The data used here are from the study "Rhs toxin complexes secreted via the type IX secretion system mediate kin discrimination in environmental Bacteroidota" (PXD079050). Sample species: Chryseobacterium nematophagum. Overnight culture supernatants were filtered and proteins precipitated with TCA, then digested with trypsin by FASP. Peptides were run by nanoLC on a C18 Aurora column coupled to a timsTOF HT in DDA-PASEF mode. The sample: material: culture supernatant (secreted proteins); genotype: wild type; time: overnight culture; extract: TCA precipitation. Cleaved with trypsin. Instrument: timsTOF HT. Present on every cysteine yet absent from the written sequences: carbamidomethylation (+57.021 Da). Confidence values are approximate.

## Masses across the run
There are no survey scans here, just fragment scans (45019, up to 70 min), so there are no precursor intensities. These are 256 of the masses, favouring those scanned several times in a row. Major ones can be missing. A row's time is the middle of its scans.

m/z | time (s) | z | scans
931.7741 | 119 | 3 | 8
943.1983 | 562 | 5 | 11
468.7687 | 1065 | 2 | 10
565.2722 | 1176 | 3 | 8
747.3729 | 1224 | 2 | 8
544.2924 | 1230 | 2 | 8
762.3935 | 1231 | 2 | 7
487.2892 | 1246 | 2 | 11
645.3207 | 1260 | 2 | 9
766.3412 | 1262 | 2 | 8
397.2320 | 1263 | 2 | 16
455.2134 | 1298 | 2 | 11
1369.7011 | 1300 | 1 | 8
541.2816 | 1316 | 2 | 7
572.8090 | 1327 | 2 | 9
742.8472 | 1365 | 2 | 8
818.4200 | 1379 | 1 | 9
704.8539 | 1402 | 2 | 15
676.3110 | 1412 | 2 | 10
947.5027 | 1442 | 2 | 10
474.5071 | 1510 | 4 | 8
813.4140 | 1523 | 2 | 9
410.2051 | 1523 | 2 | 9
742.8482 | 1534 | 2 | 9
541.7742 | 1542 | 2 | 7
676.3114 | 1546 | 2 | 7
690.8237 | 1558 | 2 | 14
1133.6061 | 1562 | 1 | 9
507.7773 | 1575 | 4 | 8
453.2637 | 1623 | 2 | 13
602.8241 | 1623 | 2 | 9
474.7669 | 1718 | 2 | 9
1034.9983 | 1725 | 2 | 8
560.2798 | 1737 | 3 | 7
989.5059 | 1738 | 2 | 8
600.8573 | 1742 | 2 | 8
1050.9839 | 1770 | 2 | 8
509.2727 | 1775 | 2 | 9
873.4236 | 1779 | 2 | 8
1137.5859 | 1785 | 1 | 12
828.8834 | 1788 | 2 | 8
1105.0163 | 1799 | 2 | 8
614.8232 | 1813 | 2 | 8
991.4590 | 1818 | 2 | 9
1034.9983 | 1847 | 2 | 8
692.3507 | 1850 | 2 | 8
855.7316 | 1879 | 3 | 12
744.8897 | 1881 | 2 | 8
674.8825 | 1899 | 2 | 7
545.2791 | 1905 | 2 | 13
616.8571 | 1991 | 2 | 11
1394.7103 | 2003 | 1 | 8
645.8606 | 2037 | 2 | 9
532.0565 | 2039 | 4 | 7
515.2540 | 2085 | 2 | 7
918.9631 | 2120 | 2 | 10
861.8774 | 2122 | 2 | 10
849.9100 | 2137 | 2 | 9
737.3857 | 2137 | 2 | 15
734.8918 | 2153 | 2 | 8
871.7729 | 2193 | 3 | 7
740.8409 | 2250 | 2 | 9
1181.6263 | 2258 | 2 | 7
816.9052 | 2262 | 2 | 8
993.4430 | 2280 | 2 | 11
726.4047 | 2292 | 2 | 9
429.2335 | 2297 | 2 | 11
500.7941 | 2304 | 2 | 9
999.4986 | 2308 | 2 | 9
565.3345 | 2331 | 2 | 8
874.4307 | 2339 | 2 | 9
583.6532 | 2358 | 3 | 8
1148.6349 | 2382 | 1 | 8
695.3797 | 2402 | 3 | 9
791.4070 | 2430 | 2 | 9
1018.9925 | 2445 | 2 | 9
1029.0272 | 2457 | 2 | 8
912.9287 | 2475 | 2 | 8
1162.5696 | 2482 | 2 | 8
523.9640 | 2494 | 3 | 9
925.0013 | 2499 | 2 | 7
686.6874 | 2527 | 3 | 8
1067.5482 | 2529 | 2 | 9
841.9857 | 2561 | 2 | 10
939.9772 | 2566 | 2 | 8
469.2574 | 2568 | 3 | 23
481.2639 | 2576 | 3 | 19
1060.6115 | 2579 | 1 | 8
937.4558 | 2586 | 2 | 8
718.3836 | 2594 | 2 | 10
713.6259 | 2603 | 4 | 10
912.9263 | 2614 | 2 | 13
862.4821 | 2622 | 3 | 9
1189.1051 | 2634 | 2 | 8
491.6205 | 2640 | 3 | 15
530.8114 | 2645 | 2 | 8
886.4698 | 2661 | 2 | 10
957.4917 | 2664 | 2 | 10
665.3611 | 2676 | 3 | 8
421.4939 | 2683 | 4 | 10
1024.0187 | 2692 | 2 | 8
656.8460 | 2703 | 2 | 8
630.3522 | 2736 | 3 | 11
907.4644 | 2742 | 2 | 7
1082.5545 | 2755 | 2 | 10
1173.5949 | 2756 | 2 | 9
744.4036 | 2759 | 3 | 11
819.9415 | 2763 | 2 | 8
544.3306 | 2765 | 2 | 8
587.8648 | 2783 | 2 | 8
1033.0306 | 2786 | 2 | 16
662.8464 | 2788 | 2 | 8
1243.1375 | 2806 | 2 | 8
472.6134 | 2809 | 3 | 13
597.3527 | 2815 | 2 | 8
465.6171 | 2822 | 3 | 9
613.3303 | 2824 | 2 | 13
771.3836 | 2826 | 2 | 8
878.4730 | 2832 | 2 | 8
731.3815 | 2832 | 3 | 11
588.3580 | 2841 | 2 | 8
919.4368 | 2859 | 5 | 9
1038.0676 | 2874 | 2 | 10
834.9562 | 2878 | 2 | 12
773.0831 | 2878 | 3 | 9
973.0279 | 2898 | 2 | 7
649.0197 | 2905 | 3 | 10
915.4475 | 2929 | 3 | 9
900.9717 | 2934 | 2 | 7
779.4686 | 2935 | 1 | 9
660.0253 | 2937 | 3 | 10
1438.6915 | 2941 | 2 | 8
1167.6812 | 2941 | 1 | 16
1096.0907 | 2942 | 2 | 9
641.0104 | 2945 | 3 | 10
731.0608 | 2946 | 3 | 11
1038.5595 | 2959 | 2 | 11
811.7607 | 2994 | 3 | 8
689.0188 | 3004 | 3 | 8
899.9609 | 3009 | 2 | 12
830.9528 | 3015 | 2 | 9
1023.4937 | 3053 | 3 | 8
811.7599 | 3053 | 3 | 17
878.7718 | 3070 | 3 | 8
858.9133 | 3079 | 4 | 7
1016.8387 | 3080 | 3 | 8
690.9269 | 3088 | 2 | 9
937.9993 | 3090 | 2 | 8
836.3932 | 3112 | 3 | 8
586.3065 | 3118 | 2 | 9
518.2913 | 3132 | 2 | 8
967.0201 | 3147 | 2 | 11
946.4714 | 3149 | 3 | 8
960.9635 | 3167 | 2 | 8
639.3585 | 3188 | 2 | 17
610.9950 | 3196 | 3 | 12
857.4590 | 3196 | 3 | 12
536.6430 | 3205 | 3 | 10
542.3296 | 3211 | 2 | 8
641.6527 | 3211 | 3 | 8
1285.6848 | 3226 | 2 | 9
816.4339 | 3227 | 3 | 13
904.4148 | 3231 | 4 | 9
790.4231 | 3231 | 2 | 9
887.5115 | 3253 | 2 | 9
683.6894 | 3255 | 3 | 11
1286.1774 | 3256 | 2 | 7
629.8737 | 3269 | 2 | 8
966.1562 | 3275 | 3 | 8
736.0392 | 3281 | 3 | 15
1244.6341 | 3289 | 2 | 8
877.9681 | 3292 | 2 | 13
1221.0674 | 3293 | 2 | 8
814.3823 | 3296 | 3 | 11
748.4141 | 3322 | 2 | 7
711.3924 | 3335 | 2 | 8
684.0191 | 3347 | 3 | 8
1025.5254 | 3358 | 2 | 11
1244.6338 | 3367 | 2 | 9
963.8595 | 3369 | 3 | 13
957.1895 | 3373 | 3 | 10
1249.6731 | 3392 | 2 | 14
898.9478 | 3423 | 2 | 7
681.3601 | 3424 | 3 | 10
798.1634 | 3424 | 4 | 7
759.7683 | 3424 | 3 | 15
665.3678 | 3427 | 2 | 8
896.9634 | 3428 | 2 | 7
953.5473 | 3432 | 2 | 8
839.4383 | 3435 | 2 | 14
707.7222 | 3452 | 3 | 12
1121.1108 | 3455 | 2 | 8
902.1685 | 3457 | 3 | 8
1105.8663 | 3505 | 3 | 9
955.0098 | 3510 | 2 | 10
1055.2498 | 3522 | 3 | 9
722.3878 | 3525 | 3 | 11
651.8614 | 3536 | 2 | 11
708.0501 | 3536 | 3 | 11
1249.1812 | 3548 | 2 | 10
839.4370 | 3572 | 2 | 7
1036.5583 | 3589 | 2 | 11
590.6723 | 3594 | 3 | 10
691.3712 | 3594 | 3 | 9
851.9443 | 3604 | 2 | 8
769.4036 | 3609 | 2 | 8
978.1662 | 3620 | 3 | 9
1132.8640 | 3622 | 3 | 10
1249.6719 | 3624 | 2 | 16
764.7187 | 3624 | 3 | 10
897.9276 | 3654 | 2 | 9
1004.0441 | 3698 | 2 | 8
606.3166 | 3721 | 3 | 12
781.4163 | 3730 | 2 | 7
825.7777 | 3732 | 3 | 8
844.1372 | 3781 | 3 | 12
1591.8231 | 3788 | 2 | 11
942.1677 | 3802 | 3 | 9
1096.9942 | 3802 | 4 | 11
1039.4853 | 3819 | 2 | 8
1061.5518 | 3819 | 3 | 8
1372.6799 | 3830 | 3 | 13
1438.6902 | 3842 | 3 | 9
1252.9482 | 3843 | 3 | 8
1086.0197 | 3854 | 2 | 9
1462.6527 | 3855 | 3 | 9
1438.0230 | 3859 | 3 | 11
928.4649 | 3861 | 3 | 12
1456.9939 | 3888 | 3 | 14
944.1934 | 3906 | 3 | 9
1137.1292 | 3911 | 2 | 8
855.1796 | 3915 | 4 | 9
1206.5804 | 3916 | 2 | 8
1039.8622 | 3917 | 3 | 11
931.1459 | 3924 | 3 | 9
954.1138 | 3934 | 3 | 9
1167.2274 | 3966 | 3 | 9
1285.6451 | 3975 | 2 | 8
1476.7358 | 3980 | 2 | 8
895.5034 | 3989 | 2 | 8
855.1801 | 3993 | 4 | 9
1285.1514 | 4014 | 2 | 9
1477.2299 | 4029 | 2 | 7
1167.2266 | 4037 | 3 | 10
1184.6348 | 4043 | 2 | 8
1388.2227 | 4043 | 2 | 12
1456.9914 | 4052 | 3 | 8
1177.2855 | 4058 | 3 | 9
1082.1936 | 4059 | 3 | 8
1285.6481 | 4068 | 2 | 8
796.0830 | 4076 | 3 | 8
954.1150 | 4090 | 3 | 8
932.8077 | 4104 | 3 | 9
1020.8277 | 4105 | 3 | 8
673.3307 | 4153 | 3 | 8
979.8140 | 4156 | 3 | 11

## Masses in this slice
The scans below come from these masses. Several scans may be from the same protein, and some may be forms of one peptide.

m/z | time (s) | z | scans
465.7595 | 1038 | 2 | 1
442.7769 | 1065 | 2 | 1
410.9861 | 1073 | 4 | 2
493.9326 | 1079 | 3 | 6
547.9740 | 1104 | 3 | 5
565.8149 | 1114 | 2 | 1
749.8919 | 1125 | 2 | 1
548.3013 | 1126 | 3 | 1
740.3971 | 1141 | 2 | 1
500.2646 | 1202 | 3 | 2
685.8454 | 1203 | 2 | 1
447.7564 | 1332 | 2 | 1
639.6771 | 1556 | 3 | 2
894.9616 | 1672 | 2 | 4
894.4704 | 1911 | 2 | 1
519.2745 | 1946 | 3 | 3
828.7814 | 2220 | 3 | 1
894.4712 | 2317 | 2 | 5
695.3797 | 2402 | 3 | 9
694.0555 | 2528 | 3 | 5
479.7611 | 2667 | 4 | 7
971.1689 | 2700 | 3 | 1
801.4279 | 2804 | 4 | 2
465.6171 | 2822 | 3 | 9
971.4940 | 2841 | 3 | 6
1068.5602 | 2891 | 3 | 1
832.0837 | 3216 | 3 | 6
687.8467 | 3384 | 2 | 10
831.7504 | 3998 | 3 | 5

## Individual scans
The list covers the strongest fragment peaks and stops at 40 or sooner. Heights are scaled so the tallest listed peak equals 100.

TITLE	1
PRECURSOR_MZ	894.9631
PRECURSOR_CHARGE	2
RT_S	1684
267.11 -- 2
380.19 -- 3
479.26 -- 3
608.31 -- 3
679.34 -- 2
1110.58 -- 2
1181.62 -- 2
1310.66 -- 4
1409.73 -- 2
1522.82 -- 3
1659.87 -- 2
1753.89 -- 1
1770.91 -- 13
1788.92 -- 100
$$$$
Identified fragments: y9 1110.58; y10 +A 1181.62; y11 +E 1310.66; y12 +V 1409.73; y13 +L 1522.82; y14 +H 1659.87; b2 +EH 267.11; b3 +L 380.19; b4 +V 479.26; b5 +E 608.31; b6 +A 679.34; parent 1788.92
Proposed sequence: EHLVEATN[+0.9840]TEVKVYR (0.70); other (0.30)

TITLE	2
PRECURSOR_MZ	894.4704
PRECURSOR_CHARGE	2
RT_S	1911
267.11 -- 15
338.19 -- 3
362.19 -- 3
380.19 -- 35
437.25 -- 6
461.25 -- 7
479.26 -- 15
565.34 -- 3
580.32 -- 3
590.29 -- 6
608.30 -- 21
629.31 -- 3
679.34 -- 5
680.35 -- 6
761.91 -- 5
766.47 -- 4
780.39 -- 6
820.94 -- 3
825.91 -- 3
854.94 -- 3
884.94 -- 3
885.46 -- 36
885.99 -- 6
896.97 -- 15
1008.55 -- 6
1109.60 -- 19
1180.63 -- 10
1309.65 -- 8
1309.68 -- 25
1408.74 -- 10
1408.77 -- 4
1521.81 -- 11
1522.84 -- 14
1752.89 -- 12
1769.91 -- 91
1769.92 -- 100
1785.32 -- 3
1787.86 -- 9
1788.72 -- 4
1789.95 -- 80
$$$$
Identified fragments: y2 +YR 338.19; y3 +V 437.25; y4 +K 565.34; y8 1008.55; y9 +T 1109.60; y10 +A 1180.63; y11 +E 1309.68; y12 +V 1408.74; y13 +L 1521.81; b2 +EH 267.11; b3 +L 380.19; b4 +V 479.26; b5 +E 608.30; b6 +A 679.34; b7 +T 780.39; y14-H2O²⁺ 820.94; b3-H2O 362.19; b4-H2O 461.25; b5-H2O 590.29; parent-H2O²⁺ 885.46
Proposed sequence: EHLVEATNTEVKVYR (0.99)

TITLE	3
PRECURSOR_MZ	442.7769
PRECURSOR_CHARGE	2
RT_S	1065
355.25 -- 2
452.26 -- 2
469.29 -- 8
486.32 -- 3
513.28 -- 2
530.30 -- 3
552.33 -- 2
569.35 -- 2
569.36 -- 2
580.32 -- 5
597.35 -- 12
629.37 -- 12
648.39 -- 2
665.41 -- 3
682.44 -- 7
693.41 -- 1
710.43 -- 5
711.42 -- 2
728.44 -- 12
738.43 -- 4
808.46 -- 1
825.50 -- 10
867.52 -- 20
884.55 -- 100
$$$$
Identified fragments: y4 530.30; y5 +V 629.37; y6 +V 728.44; b3 +RVV 355.25; b4 +N 469.29; b5 +Q 597.35; b6 +I 710.43; y4-NH3 513.28; y6-NH3 711.42; b4-NH3 452.26; b5-NH3 580.32; b6-NH3 693.41; a5 569.36; a6 682.44; parent 884.55
Proposed sequence: RVVNQIR (0.99)

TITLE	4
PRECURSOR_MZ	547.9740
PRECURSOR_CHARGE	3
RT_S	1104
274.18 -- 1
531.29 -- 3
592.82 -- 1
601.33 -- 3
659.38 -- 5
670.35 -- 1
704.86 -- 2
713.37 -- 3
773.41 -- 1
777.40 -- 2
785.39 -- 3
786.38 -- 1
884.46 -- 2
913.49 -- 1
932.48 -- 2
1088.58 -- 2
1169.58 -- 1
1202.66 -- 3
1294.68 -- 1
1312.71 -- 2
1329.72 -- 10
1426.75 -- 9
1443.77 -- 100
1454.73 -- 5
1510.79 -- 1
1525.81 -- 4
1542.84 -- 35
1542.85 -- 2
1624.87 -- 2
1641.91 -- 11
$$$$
Identified fragments: y2 +VR 274.18; y4 +QE 531.29; y5 +K 659.38; y8 +GTN[+0.9840] 932.48; y9 +R 1088.58; y10²⁺ +I 601.33; y11 +Q 1329.72; y12 +N 1443.77; y13 +V 1542.84; y10-NH3²⁺ 592.82; y11-NH3 1312.71; y12-NH3 1426.75; y12-H2O²⁺ 713.37; y13-NH3 1525.81; parent 1641.91
Proposed sequence: VVNQIRGTN[+0.9840]KQEVR (0.95)

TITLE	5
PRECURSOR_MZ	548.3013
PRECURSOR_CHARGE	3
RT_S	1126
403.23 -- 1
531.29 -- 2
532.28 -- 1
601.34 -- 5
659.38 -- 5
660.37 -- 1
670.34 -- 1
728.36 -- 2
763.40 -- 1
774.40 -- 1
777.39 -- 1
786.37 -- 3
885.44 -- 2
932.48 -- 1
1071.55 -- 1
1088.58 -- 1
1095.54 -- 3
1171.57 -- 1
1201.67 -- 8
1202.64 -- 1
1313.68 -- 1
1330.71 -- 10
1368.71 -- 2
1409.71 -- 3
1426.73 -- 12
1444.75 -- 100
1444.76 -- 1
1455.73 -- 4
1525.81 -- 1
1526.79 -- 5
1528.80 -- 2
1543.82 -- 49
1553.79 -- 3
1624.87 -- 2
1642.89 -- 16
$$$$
Against scan 4, the neutral mass is about 0.98 Da heavier. The peaks in common include that scan's y4, y5, y8, y9 and y10²⁺. Shifted by that mass: scan 4's y11 to 1330.71, y12 to 1444.75, y13 to 1543.82.
Identified fragments: y3 +EVR 403.23; y4 +Q 531.29; y5 +K 659.38; y8 +GTN[+0.9840] 932.48; y9 +R 1088.58; y10 +I 1201.67; y10²⁺ 601.34; y11 +Q[+0.9840] 1330.71; y12 +N 1444.75; y13 +V 1543.82; y9-NH3 1071.55; y11-NH3 1313.68; y12-H2O 1426.73; y13-H2O 1525.81; y13-NH3 1526.79; y13-H2O²⁺ 763.40; parent 1642.89
Proposed sequence: VVNQ[+0.9840]IRGTN[+0.9840]KQEVR (0.65); VVNQ[+0.9840]IRGTNKQ[+0.9840]EVR (0.30)
Positional isomers that this scan does not fully resolve.

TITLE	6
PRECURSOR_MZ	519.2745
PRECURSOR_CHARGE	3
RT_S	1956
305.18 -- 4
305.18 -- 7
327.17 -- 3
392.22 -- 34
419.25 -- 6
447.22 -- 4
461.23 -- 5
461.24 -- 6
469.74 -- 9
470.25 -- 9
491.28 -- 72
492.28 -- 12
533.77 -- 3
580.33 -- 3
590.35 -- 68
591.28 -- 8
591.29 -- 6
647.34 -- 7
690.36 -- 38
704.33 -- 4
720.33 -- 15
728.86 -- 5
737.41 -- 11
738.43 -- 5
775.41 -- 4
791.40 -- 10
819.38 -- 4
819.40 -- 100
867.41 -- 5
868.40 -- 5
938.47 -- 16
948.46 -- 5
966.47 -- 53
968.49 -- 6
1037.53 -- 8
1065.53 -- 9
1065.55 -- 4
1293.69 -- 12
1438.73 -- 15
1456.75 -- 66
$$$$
Identified fragments: y3 +SAK 305.18; y4 +S 392.22; y5 +V 491.28; y6 +V 590.35; y7 +F 737.41; y12 1293.69; y12²⁺ 647.34; y13 +Y 1456.75; b3 +VYR 419.25; b6 +VGD 690.36; b7 +E 819.40; b8 +F 966.47; b9 +V 1065.53; y13-H2O 1438.73; b8-H2O 948.46; a8 938.47
Proposed sequence: VYRVGDEFVVSSAK (0.99)

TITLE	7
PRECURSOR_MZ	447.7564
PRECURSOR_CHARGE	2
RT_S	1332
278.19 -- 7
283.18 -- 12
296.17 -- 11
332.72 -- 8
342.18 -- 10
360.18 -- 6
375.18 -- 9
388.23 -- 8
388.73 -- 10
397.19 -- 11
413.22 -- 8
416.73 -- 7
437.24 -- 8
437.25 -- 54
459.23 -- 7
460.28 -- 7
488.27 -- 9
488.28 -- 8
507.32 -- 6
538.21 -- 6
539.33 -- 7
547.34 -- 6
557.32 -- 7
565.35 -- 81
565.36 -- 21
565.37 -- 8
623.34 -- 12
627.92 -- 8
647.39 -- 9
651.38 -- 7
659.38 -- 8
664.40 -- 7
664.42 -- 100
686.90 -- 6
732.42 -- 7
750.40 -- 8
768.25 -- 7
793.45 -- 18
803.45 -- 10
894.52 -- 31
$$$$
Identified fragments: y3 +VYR 437.25; y4 +K 565.35; y4²⁺ 283.18; y5 +V 664.42; y5²⁺ 332.72; y6 +E 793.45; b5 557.32; y5-NH3 647.39; y6-H2O²⁺ 388.23; b5-H2O 539.33
Proposed sequence: TEVKVYR (0.98)

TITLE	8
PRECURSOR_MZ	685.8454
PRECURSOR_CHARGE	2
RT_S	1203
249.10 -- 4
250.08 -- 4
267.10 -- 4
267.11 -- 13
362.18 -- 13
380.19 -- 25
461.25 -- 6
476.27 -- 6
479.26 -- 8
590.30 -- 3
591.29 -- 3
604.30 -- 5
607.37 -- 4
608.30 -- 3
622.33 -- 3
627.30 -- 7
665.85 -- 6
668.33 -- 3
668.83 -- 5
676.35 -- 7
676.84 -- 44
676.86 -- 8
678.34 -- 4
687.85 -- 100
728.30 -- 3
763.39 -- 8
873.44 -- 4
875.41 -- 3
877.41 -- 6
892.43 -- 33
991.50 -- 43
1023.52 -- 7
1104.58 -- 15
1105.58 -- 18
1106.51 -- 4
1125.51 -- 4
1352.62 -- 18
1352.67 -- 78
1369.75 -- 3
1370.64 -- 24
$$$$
Compared with scan 2, the neutral mass is about 417.25 Da lighter. Recurring here: scan 2's b2, b3, b4 and b5. Moved by the same mass: that scan's y10 to 763.39 (y7 here), y11 to 892.43 (y8 here), y12 to 991.50 (y9 here).
Identified fragments: y4 476.27; y7 +ATN[+0.9840] 763.39; y8 +E 892.43; y9 +V 991.50; y10 +L 1104.58; b2 +EH 267.11; b3 +L 380.19; b4 +V 479.26; b5 +E 608.30; b10 1125.51; b2-H2O 249.10; b3-H2O 362.18; b4-H2O 461.25; b5-H2O 590.30; b8-H2O 877.41; parent-H2O²⁺ 676.84; y10 M+1 1105.58
Proposed sequence: EHLVEATN[+0.9840]TEVK (0.98)

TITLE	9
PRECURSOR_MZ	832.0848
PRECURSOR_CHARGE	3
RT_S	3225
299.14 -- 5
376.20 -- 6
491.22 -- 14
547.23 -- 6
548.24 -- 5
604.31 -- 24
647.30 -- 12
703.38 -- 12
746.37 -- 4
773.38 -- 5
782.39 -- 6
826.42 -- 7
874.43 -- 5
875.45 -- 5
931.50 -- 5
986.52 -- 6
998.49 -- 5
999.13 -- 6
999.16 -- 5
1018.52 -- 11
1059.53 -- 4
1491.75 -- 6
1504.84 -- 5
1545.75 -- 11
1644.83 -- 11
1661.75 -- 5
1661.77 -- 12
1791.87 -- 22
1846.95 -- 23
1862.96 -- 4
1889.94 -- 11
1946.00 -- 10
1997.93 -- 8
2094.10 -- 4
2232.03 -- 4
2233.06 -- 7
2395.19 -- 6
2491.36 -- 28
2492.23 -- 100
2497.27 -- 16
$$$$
Identified fragments: y4 376.20; y5 +D 491.22; y6 +I 604.31; y7 +V 703.38; y9 +VE 931.50; y10 +S 1018.52; y20 2094.10; y23 +GDE 2395.19; b5 548.24; b6 +V 647.30; b7 +V 746.37; b15²⁺ 782.39; b17 +VE 1791.87; b15-H2O 1545.75; b15-H2O²⁺ 773.38; b16-H2O 1644.83; parent-NH3³⁺ 826.42
Proposed sequence: VGDEFVVSSAKN[+0.9840]IESVEVIDGSGR (0.75); VGDEFVVSSAKNIESVEVIDGSGR picked at isotope +1 (0.05); other (0.20)
Deamidation and a 13C precursor both add about 1 Da.

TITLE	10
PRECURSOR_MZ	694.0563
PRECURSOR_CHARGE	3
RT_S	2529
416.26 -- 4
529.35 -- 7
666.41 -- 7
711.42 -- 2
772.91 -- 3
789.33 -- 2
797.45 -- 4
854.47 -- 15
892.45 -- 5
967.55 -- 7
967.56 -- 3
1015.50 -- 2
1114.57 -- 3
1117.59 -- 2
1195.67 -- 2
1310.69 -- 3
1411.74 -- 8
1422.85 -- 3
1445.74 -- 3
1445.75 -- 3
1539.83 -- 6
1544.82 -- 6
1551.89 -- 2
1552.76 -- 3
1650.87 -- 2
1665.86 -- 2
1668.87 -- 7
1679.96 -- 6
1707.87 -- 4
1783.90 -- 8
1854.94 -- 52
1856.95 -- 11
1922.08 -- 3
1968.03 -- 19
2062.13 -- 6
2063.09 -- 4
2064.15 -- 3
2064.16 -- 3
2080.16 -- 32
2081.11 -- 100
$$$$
Identified fragments: y13 1422.85; y14 +E 1551.89; y15 +Q 1679.96; y17 +NK 1922.08; b10 1117.59; b14 1445.75; b15 +V 1544.82; b15²⁺ 772.91; b16 +Y 1707.87; parent 2080.16
Proposed sequence: GTNKQEVRFGIASGVYLLK (0.90)
Looks chimeric with: IIADEKTDEVLGMHIIGAR/3 at m/z 694.37, with y4 416.26; y5 529.35; y6 666.41; y7 797.45; y8 854.47; y9 967.55; b9 1015.50; b10 1114.57; y12 1310.69; y13 1411.74; y14 1539.83; b14 1552.76; b15 1665.86; y15 1668.87; y16 1783.90; y17 1854.94; y18 1968.03

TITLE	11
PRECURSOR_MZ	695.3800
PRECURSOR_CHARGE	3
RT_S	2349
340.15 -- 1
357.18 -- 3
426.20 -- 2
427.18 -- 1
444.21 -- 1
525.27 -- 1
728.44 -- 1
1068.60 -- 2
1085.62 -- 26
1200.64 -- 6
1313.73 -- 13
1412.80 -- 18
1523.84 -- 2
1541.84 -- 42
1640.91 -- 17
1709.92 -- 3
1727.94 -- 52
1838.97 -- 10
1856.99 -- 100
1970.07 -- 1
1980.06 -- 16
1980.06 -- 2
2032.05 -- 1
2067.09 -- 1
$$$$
Identified fragments: y6 728.44; y10 1085.62; y11 +D 1200.64; y12 +I 1313.73; y13 +V 1412.80; y14 +E 1541.84; y15 +V 1640.91; y16 +S 1727.94; y17 +E 1856.99; y18 +I 1970.07; b3 +NIE 357.18; b4 +S 444.21; y10-NH3 1068.60; y14-H2O 1523.84; y16-H2O 1709.92; y17-H2O 1838.97; b3-NH3 340.15; b4-H2O 426.20; b4-NH3 427.18; b5-H2O 525.27
Proposed sequence: NIESVEVIDGSGRVVNQIR (0.99)

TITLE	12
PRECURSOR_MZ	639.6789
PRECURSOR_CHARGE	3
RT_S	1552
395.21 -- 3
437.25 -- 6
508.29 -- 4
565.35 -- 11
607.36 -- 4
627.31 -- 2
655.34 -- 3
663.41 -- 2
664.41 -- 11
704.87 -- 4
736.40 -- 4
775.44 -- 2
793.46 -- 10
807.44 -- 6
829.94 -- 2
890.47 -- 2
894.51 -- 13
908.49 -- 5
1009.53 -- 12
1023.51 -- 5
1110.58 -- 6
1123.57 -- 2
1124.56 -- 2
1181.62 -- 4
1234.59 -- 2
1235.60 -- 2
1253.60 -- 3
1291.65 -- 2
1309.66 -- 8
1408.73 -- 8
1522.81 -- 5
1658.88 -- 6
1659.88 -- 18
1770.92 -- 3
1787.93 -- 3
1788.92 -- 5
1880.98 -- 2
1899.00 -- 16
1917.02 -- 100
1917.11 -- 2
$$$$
Relative to scan 7, the neutral mass is about 1022.52 Da heavier. Shared peaks include scan 7's y3, y4, y5 and y6.
Identified fragments: y3 +VYR 437.25; y4 +K 565.35; y5 +V 664.41; y6 +E 793.46; y7 +T 894.51; y8 +N[+0.9840] 1009.53; y9 +T 1110.58; y10 +A 1181.62; y13 +LVE 1522.81; y14 +H 1659.88; y15 +E 1788.92; b3 +KEH 395.21; b4 +L 508.29; b5 +V 607.36; b6 +E 736.40; b7 +A 807.44; b8 +T 908.49; b9 +N[+0.9840] 1023.51; b10 +T 1124.56; b11 +E 1253.60; b11²⁺ 627.31; y6-H2O 775.44; y15-H2O 1770.92; b8-H2O 890.47; b11-H2O 1235.60; parent 1917.02
Proposed sequence: KEHLVEATN[+0.9840]TEVKVYR (0.99)

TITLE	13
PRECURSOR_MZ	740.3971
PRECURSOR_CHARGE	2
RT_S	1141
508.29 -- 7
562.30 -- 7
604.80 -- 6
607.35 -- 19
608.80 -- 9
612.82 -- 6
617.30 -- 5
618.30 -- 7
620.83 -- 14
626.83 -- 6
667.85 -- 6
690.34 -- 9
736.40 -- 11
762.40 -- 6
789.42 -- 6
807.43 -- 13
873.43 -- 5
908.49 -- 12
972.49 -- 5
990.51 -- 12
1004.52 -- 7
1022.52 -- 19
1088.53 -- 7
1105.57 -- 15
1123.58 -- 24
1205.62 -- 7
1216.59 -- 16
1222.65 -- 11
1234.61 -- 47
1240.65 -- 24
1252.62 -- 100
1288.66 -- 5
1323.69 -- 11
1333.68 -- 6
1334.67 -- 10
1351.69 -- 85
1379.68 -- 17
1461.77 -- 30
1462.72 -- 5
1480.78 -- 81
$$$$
Identified fragments: y8 873.43; y9 +V 972.49; y11 +HL 1222.65; y12 +E 1351.69; b4 508.29; b5 +V 607.35; b6 +E 736.40; b7 +A 807.43; b8 +T 908.49; b9 +N 1022.52; b10 +T[-18.0106] 1105.57; b11 +E 1234.61; b12 +V 1333.68; y11-NH3 1205.62; y12-NH3 1334.67; b7-H2O 789.42; b9-H2O 1004.52; b10-NH3 1088.53; b11-H2O 1216.59; b11-H2O²⁺ 608.80
Proposed sequence: KEHLVEATNT[-18.0106]EVK (0.45); KEHLVEATNTE[-18.0106]VK (0.40); other (0.15)
Positional isomers that this scan does not fully resolve.

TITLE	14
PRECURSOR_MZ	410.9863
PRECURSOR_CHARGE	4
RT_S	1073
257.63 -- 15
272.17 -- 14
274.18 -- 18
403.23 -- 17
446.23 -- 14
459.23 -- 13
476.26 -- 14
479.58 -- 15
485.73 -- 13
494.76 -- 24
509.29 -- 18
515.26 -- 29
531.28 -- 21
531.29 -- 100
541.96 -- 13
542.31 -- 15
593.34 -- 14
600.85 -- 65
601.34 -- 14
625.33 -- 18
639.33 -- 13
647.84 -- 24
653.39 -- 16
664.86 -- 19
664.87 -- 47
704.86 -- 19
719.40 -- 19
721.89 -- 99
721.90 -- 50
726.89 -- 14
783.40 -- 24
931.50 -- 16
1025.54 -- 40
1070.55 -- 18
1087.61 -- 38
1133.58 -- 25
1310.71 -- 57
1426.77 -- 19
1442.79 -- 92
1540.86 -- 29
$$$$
Against scan 4, the neutral mass is about 0.98 Da lighter. Shared peaks include that scan's y2 and y4. Moved by the same mass, divided by the ion's charge: that scan's y8 to 931.50, y9 to 1087.61, y10²⁺ to 600.85, y12 to 1442.79.
Identified fragments: y2 +VR 274.18; y3 +E 403.23; y4 +Q 531.29; y8 931.50; y9 +R 1087.61; y10²⁺ +I 600.85; y11²⁺ +Q 664.87; y12 +N 1442.79; y12²⁺ 721.89; y4-NH3²⁺ 257.63; y9-NH3 1070.55; y11-H2O 1310.71
Proposed sequence: VVNQIRGTNKQEVR (0.99)

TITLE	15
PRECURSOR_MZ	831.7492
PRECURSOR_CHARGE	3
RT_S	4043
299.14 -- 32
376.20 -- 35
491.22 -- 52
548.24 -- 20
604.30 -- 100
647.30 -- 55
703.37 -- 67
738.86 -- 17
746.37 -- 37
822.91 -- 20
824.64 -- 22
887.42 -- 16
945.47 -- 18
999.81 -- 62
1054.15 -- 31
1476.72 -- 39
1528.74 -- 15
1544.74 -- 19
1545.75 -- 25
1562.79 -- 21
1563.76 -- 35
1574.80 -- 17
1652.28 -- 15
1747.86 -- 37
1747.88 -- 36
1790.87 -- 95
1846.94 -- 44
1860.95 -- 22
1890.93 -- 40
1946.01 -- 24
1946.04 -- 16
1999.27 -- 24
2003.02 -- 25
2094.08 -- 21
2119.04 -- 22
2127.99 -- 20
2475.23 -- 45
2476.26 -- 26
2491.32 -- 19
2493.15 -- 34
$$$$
Identified fragments: y4 376.20; y5 +D 491.22; y6 +I 604.30; y7 +V 703.37; y17 1747.88; y18 +V 1846.94; y19 +V 1946.01; b5 548.24; b6 +V 647.30; b7 +V 746.37; b15 1562.79; b17 +VE 1790.87; b18²⁺ +V 945.47; b19 +I 2003.02; b15-H2O 1544.74; b15-NH3 1545.75; b16-NH3²⁺ 822.91; b17-NH3²⁺ 887.42
Proposed sequence: VGDEFVVSSAKNIESVEVIDGSGR (0.90)

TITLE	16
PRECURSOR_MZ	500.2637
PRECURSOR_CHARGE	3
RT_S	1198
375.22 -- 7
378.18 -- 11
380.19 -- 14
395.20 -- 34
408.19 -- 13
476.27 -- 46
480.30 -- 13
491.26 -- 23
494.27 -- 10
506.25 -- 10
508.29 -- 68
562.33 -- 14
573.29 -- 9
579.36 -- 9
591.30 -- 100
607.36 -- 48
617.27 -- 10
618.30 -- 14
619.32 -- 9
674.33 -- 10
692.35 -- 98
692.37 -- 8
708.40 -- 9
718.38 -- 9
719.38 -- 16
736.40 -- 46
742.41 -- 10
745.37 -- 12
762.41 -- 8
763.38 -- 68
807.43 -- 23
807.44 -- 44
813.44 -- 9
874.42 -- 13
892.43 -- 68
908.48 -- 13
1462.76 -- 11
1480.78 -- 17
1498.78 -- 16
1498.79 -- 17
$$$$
Relative to scan 8, the neutral mass is about 128.09 Da heavier. The peaks in common include that scan's y4, y7 and y8. Moved by the same mass: that scan's b2 to 395.20 (b3 here), b3 to 508.29 (b4 here), b4 to 607.36 (b5 here), b5 to 736.40 (b6 here).
Identified fragments: y3 +EVK 375.22; y4 +T 476.27; y5 +N[+0.9840] 591.30; y6 +T 692.35; y7 +A 763.38; y8 +E 892.43; b3 +KEH 395.20; b4 +L 508.29; b5 +V 607.36; b6 +E 736.40; b7 +A 807.43; b8 +T 908.48; y5-H2O 573.29; y6-H2O 674.33; y7-H2O 745.37; y8-H2O 874.42; b3-NH3 378.18; b4-NH3 491.26; b6-H2O 718.38; b6-NH3 719.38; b11-H2O²⁺ 618.30; a4 480.30; a5 579.36; a6 708.40; parent-H2O³⁺ 494.27; parent 1498.78; int(EHL) 380.19
Proposed sequence: KEHLVEATN[+0.9840]TEVK (0.99)

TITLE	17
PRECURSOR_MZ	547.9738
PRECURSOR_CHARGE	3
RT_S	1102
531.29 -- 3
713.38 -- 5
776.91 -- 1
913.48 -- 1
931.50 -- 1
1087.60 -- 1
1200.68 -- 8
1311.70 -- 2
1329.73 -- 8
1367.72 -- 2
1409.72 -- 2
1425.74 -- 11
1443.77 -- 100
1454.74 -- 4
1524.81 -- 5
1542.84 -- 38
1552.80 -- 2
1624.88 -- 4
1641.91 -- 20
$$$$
The same precursor as scan 4 and at about the same time. A modification may sit on another residue here, which would move the fragments between the two sites. Shared peaks include scan 4's y4, y11, y12 and y13.
Identified fragments: y4 531.29; y8 931.50; y9 +R 1087.60; y10 +I 1200.68; y11 +Q[+0.9840] 1329.73; y12 +N 1443.77; y13 +V 1542.84; y8-H2O 913.48; y12-H2O²⁺ 713.38; y13-H2O 1524.81; parent 1641.91
Proposed sequence: VVNQ[+0.9840]IRGTNKQEVR (0.75); VVN[+0.9840]QIRGTNKQEVR (0.15)
Positional isomers that this scan does not fully resolve.

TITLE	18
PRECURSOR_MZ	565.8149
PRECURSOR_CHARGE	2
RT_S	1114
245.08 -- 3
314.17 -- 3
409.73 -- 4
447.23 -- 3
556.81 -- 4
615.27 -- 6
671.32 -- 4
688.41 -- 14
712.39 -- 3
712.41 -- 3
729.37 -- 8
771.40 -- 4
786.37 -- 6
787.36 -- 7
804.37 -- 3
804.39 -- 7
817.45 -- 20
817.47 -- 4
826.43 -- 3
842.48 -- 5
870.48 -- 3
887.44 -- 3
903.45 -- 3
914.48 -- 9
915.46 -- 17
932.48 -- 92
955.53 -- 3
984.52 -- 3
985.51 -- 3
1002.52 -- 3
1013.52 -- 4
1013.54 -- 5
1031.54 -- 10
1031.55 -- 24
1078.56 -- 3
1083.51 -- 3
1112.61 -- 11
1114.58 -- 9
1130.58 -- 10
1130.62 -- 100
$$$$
Identified fragments: y6 688.41; y7 +Q[+0.9840] 817.45; y8 +N[+0.9840] 932.48; y9 +V 1031.55; b3 +VVN[+0.9840] 314.17; b6 +Q[+0.9840]IR 712.39; b8 +GT 870.48; b9 +N 984.52; y8-H2O 914.48; y8-NH3 915.46; y9-H2O 1013.54; parent-H2O²⁺ 556.81; parent 1130.62; int(N[+0.9840]Q[+0.9840]) 245.08
Proposed sequence: VVN[+0.9840]Q[+0.9840]IRGTNK (0.99)

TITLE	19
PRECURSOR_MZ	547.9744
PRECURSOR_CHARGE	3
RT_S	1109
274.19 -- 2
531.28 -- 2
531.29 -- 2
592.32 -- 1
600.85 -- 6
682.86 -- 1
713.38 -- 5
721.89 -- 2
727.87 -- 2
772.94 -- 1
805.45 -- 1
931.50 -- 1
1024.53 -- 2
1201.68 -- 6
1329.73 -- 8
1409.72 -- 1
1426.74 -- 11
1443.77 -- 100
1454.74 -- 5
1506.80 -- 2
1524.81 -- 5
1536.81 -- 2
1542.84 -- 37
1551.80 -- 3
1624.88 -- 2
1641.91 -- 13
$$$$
Same precursor as scan 4 and at about the same time. A modification may sit on another residue here, which would move the fragments between the two sites. Recurring here: that scan's y2, y4, y11, y12 and y13.
Identified fragments: y2 +VR 274.19; y4 +QE 531.29; y8 931.50; y10²⁺ +IR 600.85; y11 +Q[+0.9840] 1329.73; y12 +N 1443.77; y13 +V 1542.84; y12-NH3 1426.74; y12-H2O²⁺ 713.38; parent 1641.91
Proposed sequence: VVNQ[+0.9840]IRGTNKQEVR (0.90)

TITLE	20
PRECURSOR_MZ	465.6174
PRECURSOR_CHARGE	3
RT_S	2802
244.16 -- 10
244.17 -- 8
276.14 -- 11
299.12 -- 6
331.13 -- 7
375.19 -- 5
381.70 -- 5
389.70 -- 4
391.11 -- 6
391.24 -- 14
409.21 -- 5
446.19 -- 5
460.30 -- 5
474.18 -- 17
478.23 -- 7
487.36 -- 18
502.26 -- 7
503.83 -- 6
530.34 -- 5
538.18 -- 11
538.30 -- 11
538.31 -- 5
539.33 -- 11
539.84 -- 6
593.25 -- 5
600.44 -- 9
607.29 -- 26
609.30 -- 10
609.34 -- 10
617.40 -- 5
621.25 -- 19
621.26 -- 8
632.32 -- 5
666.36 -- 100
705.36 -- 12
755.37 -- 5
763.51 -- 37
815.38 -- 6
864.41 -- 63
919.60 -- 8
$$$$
Identified fragments: y4 487.36; y5 +L 600.44; y6 +Y 763.51; y8 +GV 919.60; y8²⁺ 460.30; y10²⁺ +AS 539.33; y10-H2O²⁺ 530.34
Proposed sequence: FGIASGVYLLKVK (0.90)

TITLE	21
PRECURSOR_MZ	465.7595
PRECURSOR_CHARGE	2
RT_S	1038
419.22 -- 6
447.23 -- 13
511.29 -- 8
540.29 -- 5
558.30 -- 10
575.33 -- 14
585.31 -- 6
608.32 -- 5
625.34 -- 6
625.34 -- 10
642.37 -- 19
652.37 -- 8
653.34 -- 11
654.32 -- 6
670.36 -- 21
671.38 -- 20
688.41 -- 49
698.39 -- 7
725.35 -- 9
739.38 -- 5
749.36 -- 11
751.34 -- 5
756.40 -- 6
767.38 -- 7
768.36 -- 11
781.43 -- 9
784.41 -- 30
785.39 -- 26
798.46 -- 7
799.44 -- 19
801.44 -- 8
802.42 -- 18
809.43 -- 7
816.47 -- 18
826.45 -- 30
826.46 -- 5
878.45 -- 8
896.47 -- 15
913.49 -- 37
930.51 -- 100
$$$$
Against scan 18, the neutral mass is about 200.11 Da lighter. Shared peaks include scan 18's y6. Shifted by that mass: that scan's b8 to 670.36 (b6 here), b9 to 784.41 (b7 here).
Identified fragments: y4 419.22; y5 +R 575.33; y6 +I 688.41; y7 +Q 816.47; b6 670.36; b7 +N 784.41; y5-NH3 558.30; y6-NH3 671.38; y7-H2O 798.46; y7-NH3 799.44; b6-NH3 653.34; b7-NH3 767.38; a6 642.37; parent 930.51
Proposed sequence: NQIRGTNK (0.99)

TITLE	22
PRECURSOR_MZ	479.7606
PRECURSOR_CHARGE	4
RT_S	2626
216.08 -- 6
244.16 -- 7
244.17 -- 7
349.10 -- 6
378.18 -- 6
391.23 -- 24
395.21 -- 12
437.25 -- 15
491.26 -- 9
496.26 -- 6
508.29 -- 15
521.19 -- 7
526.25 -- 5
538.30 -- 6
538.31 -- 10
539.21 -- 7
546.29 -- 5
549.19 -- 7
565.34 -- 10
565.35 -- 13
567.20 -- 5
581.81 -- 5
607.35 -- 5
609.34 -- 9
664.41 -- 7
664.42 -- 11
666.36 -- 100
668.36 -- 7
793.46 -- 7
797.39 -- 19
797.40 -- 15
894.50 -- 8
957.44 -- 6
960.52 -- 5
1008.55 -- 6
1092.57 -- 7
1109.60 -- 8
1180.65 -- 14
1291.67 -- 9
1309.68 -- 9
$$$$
Relative to scan 12, this peptide measures about 1.00 Da lighter. The peaks in common include scan 12's b3, b4, b5, y3, y4, y5, y6 and y7. Shifted by that mass: that scan's y8 to 1008.55, y9 to 1109.60.
Identified fragments: y3 +VYR 437.25; y4 +K 565.34; y5 +V 664.41; y6 +E 793.46; y7 +T 894.50; y8 +N 1008.55; y9 +T 1109.60; y10 +A 1180.65; y11 +E 1309.68; b3 +KEH 395.21; b4 +L 508.29; b5 +V 607.35; y8-NH3²⁺ 496.26; y9-NH3 1092.57; y9-H2O²⁺ 546.29; y10-H2O²⁺ 581.81; y11-H2O 1291.67; b3-NH3 378.18; b4-NH3 491.26; int(KVY) 391.23
Proposed sequence: KEHLVEATNTEVKVYR (0.99)

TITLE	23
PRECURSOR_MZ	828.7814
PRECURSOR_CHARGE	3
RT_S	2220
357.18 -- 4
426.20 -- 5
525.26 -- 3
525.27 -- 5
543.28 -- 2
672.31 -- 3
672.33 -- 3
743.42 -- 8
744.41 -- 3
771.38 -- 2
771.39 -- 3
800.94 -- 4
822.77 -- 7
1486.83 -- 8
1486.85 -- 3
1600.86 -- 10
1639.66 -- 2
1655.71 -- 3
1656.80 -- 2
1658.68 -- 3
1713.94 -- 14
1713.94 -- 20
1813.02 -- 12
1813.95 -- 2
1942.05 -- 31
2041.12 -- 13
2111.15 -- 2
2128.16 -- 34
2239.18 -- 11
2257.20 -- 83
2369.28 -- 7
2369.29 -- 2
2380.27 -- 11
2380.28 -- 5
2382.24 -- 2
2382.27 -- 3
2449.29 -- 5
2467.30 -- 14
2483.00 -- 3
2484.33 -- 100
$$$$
Relative to scan 11, the neutral mass is about 400.20 Da heavier. Shared peaks include scan 11's b3. Shifted by that mass: that scan's y11 to 1600.86 (y15 here), y12 to 1713.94 (y16 here), y13 to 1813.02 (y17 here), y14 to 1942.05 (y18 here), y15 to 2041.12 (y19 here).
Identified fragments: y14²⁺ 743.42; y15 +D 1600.86; y15²⁺ 800.94; y16 +I 1713.94; y17 +V 1813.02; y18 +E 1942.05; y19 +V 2041.12; y20 +S 2128.16; y21 +E 2257.20; b3 +NIE 357.18; b5 +SV 543.28; b6 +E 672.33; b7 +V 771.39; y20-NH3 2111.15; y21-H2O 2239.18; b4-H2O 426.20; b5-H2O 525.27; parent-H2O³⁺ 822.77; parent 2484.33
Proposed sequence: NIESVEVIDGSGRVVNQIRGTNK (0.90)

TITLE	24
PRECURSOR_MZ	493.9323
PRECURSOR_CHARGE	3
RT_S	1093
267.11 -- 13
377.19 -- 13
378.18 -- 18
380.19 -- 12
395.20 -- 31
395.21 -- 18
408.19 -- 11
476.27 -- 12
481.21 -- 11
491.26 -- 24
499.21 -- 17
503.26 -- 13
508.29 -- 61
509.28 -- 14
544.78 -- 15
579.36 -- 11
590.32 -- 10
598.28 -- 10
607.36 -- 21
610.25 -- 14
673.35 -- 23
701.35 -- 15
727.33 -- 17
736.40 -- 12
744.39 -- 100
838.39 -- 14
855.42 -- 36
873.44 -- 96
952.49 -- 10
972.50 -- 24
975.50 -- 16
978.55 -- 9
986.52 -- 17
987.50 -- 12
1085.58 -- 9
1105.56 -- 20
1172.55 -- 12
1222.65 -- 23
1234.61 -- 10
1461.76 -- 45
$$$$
Against scan 16, this peptide measures about 18.99 Da lighter. The peaks in common include that scan's b3, b4, b5, b6 and y4. Shifted by that mass: scan 16's y6 to 673.35, y7 to 744.39, y8 to 873.44.
Identified fragments: y4 476.27; y5 +N 590.32; y6 +T[-18.0106] 673.35; y7 +A 744.39; y8 +E 873.44; y9 +V 972.50; y10 +L 1085.58; y11 +H 1222.65; b3 +KEH 395.20; b4 +L 508.29; b5 +V 607.36; b6 +E 736.40; b10 1105.56; b11 +E 1234.61; y8-H2O 855.42; b3-H2O 377.19; b3-NH3 378.18; b4-NH3 491.26; b9-NH3 987.50; b10-NH3²⁺ 544.78; a5 579.36; int(EH) 267.11; int(EHL) 380.19
Proposed sequence: KEHLVEAT[-18.0106]NTEVK (0.90)

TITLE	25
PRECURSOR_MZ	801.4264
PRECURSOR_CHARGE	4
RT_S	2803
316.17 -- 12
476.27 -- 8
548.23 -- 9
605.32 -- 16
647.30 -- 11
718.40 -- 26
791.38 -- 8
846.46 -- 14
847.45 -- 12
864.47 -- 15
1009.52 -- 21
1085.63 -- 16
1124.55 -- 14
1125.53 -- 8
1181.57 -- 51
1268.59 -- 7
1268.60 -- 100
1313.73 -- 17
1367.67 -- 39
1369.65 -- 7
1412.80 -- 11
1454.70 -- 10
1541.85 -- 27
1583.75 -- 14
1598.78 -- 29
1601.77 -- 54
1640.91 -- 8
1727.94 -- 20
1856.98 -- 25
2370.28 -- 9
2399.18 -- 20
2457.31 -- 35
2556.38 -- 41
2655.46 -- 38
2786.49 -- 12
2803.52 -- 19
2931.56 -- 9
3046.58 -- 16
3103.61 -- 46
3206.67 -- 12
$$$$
Relative to scan 15, the neutral mass is about 709.45 Da heavier. Shared peaks include that scan's b5 and b6. Shifted by that mass: scan 15's y4 to 1085.63 (y10 here), y6 to 1313.73 (y12 here), y7 to 1412.80 (y13 here), y17 to 2457.31 (y23 here), y18 to 2556.38 (y24 here).
Identified fragments: y10 1085.63; y12 +ID 1313.73; y13 +V 1412.80; y14 +E 1541.85; y15 +V 1640.91; y16 +S 1727.94; y16²⁺ 864.47; y17 +E 1856.98; y22 2370.28; y23 +S 2457.31; y24 +V 2556.38; y25 +V 2655.46; y27 +EF 2931.56; y28 +D 3046.58; y29 +G 3103.61; b5 548.23; b6 +V 647.30
Proposed sequence: VGDEFVVSSAKNIESVEVIDGSGRVVNQIR (0.90)

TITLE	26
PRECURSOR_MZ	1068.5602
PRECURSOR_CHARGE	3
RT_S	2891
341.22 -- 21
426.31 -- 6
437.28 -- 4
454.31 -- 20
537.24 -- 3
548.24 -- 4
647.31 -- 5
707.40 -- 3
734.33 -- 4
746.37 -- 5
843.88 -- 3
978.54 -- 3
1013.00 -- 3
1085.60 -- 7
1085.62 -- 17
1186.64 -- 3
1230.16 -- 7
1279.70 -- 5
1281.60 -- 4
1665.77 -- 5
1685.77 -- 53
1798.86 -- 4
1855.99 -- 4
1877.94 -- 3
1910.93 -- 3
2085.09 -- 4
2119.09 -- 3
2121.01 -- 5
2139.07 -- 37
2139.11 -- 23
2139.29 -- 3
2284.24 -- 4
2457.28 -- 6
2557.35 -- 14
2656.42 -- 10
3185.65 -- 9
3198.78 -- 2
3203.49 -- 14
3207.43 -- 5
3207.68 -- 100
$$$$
Identified fragments: y10 1085.62; y19 2085.09; y21 +AK 2284.24; y24 +VSS 2557.35; y25 +V 2656.42; b5 548.24; b6 +V 647.31; b7 +V 746.37; b20 2119.09
Proposed sequence: VGDEFVVSSAKN[+0.9840]IESVEVIDGSGRVVNQIR (0.30); VGDEFVVSSAKNIESVEVIDGSGRVVNQ[+0.9840]IR (0.05); other (0.65)
Positional isomers that this scan does not fully resolve.

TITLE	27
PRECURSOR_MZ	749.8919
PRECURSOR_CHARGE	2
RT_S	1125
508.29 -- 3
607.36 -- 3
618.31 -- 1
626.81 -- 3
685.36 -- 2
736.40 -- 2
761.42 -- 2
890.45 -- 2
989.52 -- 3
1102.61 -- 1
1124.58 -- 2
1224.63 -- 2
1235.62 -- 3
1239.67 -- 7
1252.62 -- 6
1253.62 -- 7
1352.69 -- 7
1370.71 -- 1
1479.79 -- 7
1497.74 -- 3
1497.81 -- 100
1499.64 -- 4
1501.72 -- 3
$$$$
Same neutral mass as scan 16, at another charge. The peaks in common include that scan's b4, b5 and b6.
Identified fragments: y12 1370.71; b4 508.29; b5 +V 607.36; b6 +E 736.40; b10 1124.58; b11 +E 1253.62; b12 +V 1352.69; y11-NH3 1224.63; b11-H2O 1235.62; b11-H2O²⁺ 618.31
Proposed sequence: KEHLVEATN[+0.9840]TEVK (0.75); other (0.25)

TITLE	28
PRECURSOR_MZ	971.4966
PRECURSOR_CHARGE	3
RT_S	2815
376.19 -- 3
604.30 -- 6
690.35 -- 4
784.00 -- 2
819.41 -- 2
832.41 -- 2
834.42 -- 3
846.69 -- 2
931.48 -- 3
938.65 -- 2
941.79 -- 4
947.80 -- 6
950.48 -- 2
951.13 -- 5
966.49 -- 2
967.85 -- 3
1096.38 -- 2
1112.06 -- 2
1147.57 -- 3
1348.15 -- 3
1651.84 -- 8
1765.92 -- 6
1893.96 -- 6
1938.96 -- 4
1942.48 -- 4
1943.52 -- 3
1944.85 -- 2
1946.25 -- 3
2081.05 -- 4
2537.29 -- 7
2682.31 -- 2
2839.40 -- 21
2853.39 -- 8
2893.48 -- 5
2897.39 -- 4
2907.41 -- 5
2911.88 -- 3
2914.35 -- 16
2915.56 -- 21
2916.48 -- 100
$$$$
Identified fragments: y4 376.19; y6 +ID 604.30; y8 +EV 832.41; y9 +V 931.48; y11 +ES 1147.57; y21²⁺ 1112.06; b6 690.35; b7 +E 819.41; b16 1765.92; b19 +ESV 2081.05; b23 2537.29
Proposed sequence: VYRVGDEFVVSSAKN[+0.9840]IESVEVIDGSGR (0.50); VYRVGDEFVVSSAKNIESVEVIDGSGR picked at isotope +1 (0.20); other (0.30)
Deamidation and a 13C precursor both add about 1 Da.

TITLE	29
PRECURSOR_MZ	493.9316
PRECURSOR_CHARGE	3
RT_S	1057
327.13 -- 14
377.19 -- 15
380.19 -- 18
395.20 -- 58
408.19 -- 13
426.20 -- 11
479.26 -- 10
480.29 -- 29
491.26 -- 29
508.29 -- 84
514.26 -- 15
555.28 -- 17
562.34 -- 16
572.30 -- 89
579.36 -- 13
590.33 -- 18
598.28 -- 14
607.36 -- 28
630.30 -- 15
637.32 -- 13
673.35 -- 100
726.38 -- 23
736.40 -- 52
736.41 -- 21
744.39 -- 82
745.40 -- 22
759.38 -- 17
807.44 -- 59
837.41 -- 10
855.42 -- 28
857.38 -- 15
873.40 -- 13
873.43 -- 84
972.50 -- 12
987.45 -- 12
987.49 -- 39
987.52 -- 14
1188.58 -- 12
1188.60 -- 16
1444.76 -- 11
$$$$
Same precursor as scan 24. A modification may sit on another residue here, which would move the fragments between the two sites. Recurring here: scan 24's b3, b4, b5, b6, y6, y7, y8 and y9.
Identified fragments: y5 572.30; y6 +T 673.35; y7 +A 744.39; y8 +E 873.43; y9 +V 972.50; b3 +KEH 395.20; b4 +L 508.29; b5 +V 607.36; b6 +E 736.40; b7 +A 807.44; y5-NH3 555.28; y7-H2O 726.38; y8-H2O 855.42; b3-H2O 377.19; b4-NH3 491.26; b5-NH3 590.33; a4 480.29; a5 579.36; int(NT[-18.0106]E) 327.13; int(EHL) 380.19; int(NT[-18.0106]EV) 426.20; int(EHLV) 479.26
Proposed sequence: KEHLVEATNT[-18.0106]EVK (0.50); KEHLVEATNTE[-18.0106]VK (0.35); other (0.15)
Positional isomers that this scan does not fully resolve.

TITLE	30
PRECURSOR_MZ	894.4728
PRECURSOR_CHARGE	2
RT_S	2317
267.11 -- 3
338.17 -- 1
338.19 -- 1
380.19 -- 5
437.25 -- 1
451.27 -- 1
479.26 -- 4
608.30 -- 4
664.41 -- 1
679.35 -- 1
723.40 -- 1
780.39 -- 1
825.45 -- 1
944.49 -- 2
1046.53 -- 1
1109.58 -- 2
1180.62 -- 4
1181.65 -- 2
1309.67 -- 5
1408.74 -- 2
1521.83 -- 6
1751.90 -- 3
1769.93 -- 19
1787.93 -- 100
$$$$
The same precursor as scan 2, but 7 min later. The peaks in common include scan 2's b6, b7, y3, y9, y10, y11, y12 and y13.
Identified fragments: y3 +VYR 437.25; y5 +VK 664.41; y9 1109.58; y10 +A 1180.62; y11 +E 1309.67; y12 +V 1408.74; y13 +L 1521.83; b2 +EH 267.11; b3 +L 380.19; b4 +V 479.26; b5 +E 608.30; b6 +A 679.35; b7 +T 780.39; parent 1787.93
Proposed sequence: EHLVEATNTEVKVYR (0.99)

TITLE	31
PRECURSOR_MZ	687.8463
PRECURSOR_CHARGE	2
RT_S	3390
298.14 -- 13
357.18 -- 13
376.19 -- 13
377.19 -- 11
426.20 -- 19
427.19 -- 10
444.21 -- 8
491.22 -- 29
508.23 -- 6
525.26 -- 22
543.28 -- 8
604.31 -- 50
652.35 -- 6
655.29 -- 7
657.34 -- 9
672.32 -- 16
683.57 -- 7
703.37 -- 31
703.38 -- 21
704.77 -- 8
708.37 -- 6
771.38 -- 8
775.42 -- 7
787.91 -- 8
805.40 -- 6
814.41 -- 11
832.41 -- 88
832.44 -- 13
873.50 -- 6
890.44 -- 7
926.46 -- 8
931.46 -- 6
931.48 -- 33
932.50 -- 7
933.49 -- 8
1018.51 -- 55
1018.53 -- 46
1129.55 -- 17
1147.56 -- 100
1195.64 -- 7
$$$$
Against scan 11, the neutral mass is about 709.44 Da lighter. Shared peaks include scan 11's b3 and b4. Shifted by that mass: scan 11's y12 to 604.31 (y6 here), y14 to 832.41 (y8 here), y15 to 931.48 (y9 here), y16 to 1018.51 (y10 here), y17 to 1147.56 (y11 here).
Identified fragments: y4 376.19; y5 +D 491.22; y6 +I 604.31; y7 +V 703.38; y8 +E 832.41; y9 +V 931.48; y10 +S 1018.51; y11 +E 1147.56; b3 +NIE 357.18; b4 +S 444.21; b5 +V 543.28; b6 +E 672.32; b7 +V 771.38; y8-H2O 814.41; y11-H2O 1129.55; b4-H2O 426.20; b4-NH3 427.19; b5-H2O 525.26; b6-NH3 655.29
Proposed sequence: NIESVEVIDGSGR (0.99)

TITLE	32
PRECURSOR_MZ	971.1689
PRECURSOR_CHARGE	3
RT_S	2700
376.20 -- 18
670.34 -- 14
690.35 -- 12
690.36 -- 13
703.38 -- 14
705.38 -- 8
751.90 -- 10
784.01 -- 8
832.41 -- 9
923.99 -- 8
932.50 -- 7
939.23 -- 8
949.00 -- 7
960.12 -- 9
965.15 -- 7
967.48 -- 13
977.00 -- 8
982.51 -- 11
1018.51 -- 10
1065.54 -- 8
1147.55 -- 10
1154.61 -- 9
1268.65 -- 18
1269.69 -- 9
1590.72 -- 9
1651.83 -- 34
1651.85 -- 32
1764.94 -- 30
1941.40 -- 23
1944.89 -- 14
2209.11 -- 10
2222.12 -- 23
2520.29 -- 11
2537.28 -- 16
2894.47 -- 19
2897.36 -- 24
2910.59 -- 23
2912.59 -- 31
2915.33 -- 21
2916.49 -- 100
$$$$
Relative to scan 15, the neutral mass is about 418.26 Da heavier. The peaks in common include scan 15's y4 and y7. Moved by the same mass, divided by the ion's charge: scan 15's b6 to 1065.54 (b9 here), b17 to 2209.11 (b20 here), b18²⁺ to 1154.61 (b21²⁺ here).
Identified fragments: y4 376.20; y7 +VID 703.38; y8 +E 832.41; y10 +SV 1018.51; y11 +E 1147.55; y14²⁺ +KNI 751.90; y18²⁺ 923.99; y21 +EFV 2222.12; b6 690.36; b9 +EFV 1065.54; b15 1651.85; b16 +I 1764.94; b20 2209.11; b21²⁺ +V 1154.61; b23²⁺ +ID 1268.65; b18-NH3²⁺ 982.51; parent-H2O³⁺ 965.15
Proposed sequence: VYRVGDEFVVSSAKNIESVEVIDGSGR (0.90)

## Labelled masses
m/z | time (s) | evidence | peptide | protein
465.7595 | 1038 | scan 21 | NQIRGTNK | T9SS C-terminal target domain-containing protein (A0A3M7LFJ5)
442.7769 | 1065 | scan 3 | RVVNQIR | T9SS C-terminal target domain-containing protein (A0A3M7LFJ5)
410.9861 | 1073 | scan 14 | VVNQIRGTNKQEVR | T9SS C-terminal target domain-containing protein (A0A3M7LFJ5)
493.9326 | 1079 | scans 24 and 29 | KEHLVEAT[-18.0106]NTEVK | T9SS C-terminal target domain-containing protein (A0A3M7LFJ5)
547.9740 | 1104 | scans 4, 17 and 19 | VVNQIRGTN[+0.9840]KQEVR | T9SS C-terminal target domain-containing protein (A0A3M7LFJ5)
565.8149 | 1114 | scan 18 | VVN[+0.9840]Q[+0.9840]IRGTNK | T9SS C-terminal target domain-containing protein (A0A3M7LFJ5)
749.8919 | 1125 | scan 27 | KEHLVEATN[+0.9840]TEVK (uncertain) | T9SS C-terminal target domain-containing protein (A0A3M7LFJ5), if the peptide is right
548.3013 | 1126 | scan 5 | VVNQ[+0.9840]IRGTN[+0.9840]KQEVR (site uncertain) | T9SS C-terminal target domain-containing protein (A0A3M7LFJ5)
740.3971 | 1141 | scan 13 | KEHLVEATNT[-18.0106]EVK (site uncertain) | T9SS C-terminal target domain-containing protein (A0A3M7LFJ5)
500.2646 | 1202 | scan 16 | KEHLVEATN[+0.9840]TEVK | T9SS C-terminal target domain-containing protein (A0A3M7LFJ5)
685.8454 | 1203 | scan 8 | EHLVEATN[+0.9840]TEVK | T9SS C-terminal target domain-containing protein (A0A3M7LFJ5)
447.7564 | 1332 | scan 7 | TEVKVYR | T9SS C-terminal target domain-containing protein (A0A3M7LFJ5)
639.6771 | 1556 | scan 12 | KEHLVEATN[+0.9840]TEVKVYR | T9SS C-terminal target domain-containing protein (A0A3M7LFJ5)
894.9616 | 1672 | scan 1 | EHLVEATN[+0.9840]TEVKVYR (uncertain) | T9SS C-terminal target domain-containing protein (A0A3M7LFJ5), if the peptide is right
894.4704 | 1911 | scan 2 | EHLVEATNTEVKVYR | T9SS C-terminal target domain-containing protein (A0A3M7LFJ5)
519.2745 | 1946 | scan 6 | VYRVGDEFVVSSAK | T9SS C-terminal target domain-containing protein (A0A3M7LFJ5)
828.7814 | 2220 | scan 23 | NIESVEVIDGSGRVVNQIRGTNK | T9SS C-terminal target domain-containing protein (A0A3M7LFJ5)
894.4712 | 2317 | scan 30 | EHLVEATNTEVKVYR | T9SS C-terminal target domain-containing protein (A0A3M7LFJ5)
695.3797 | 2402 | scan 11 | NIESVEVIDGSGRVVNQIR | T9SS C-terminal target domain-containing protein (A0A3M7LFJ5)
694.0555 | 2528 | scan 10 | GTNKQEVRFGIASGVYLLK | T9SS C-terminal target domain-containing protein (A0A3M7LFJ5)
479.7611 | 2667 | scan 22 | KEHLVEATNTEVKVYR | T9SS C-terminal target domain-containing protein (A0A3M7LFJ5)
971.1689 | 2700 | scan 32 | VYRVGDEFVVSSAKNIESVEVIDGSGR | T9SS C-terminal target domain-containing protein (A0A3M7LFJ5)
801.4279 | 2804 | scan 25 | VGDEFVVSSAKNIESVEVIDGSGRVVNQIR | T9SS C-terminal target domain-containing protein (A0A3M7LFJ5)
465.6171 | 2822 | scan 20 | FGIASGVYLLKVK | T9SS C-terminal target domain-containing protein (A0A3M7LFJ5)
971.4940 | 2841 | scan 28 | VYRVGDEFVVSSAKN[+0.9840]IESVEVIDGSGR (only a guess) | T9SS C-terminal target domain-containing protein (A0A3M7LFJ5), if the peptide is right
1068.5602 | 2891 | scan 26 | VGDEFVVSSAKN[+0.9840]IESVEVIDGSGRVVNQIR (only a guess) | T9SS C-terminal target domain-containing protein (A0A3M7LFJ5), if the peptide is right
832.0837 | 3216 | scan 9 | VGDEFVVSSAKN[+0.9840]IESVEVIDGSGR (uncertain) | T9SS C-terminal target domain-containing protein (A0A3M7LFJ5), if the peptide is right
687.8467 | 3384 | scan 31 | NIESVEVIDGSGR | T9SS C-terminal target domain-containing protein (A0A3M7LFJ5)
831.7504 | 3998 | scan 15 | VGDEFVVSSAKNIESVEVIDGSGR | T9SS C-terminal target domain-containing protein (A0A3M7LFJ5)

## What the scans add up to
- Scans 2, 3, 4, 5, 6, 7, 8, 10, 11, 12, 13, 14, 15, 16, 17, 18, 19, 20, 21, 22, 23, 24, 25, 29, 30, 31 and 32: 18 peptides of T9SS C-terminal target domain-containing protein (D1632_04965, A0A3M7LFJ5). These scans cover residues 728-794 of its 806 residues. Scans 1, 9, 26, 27 and 28 may belong here too.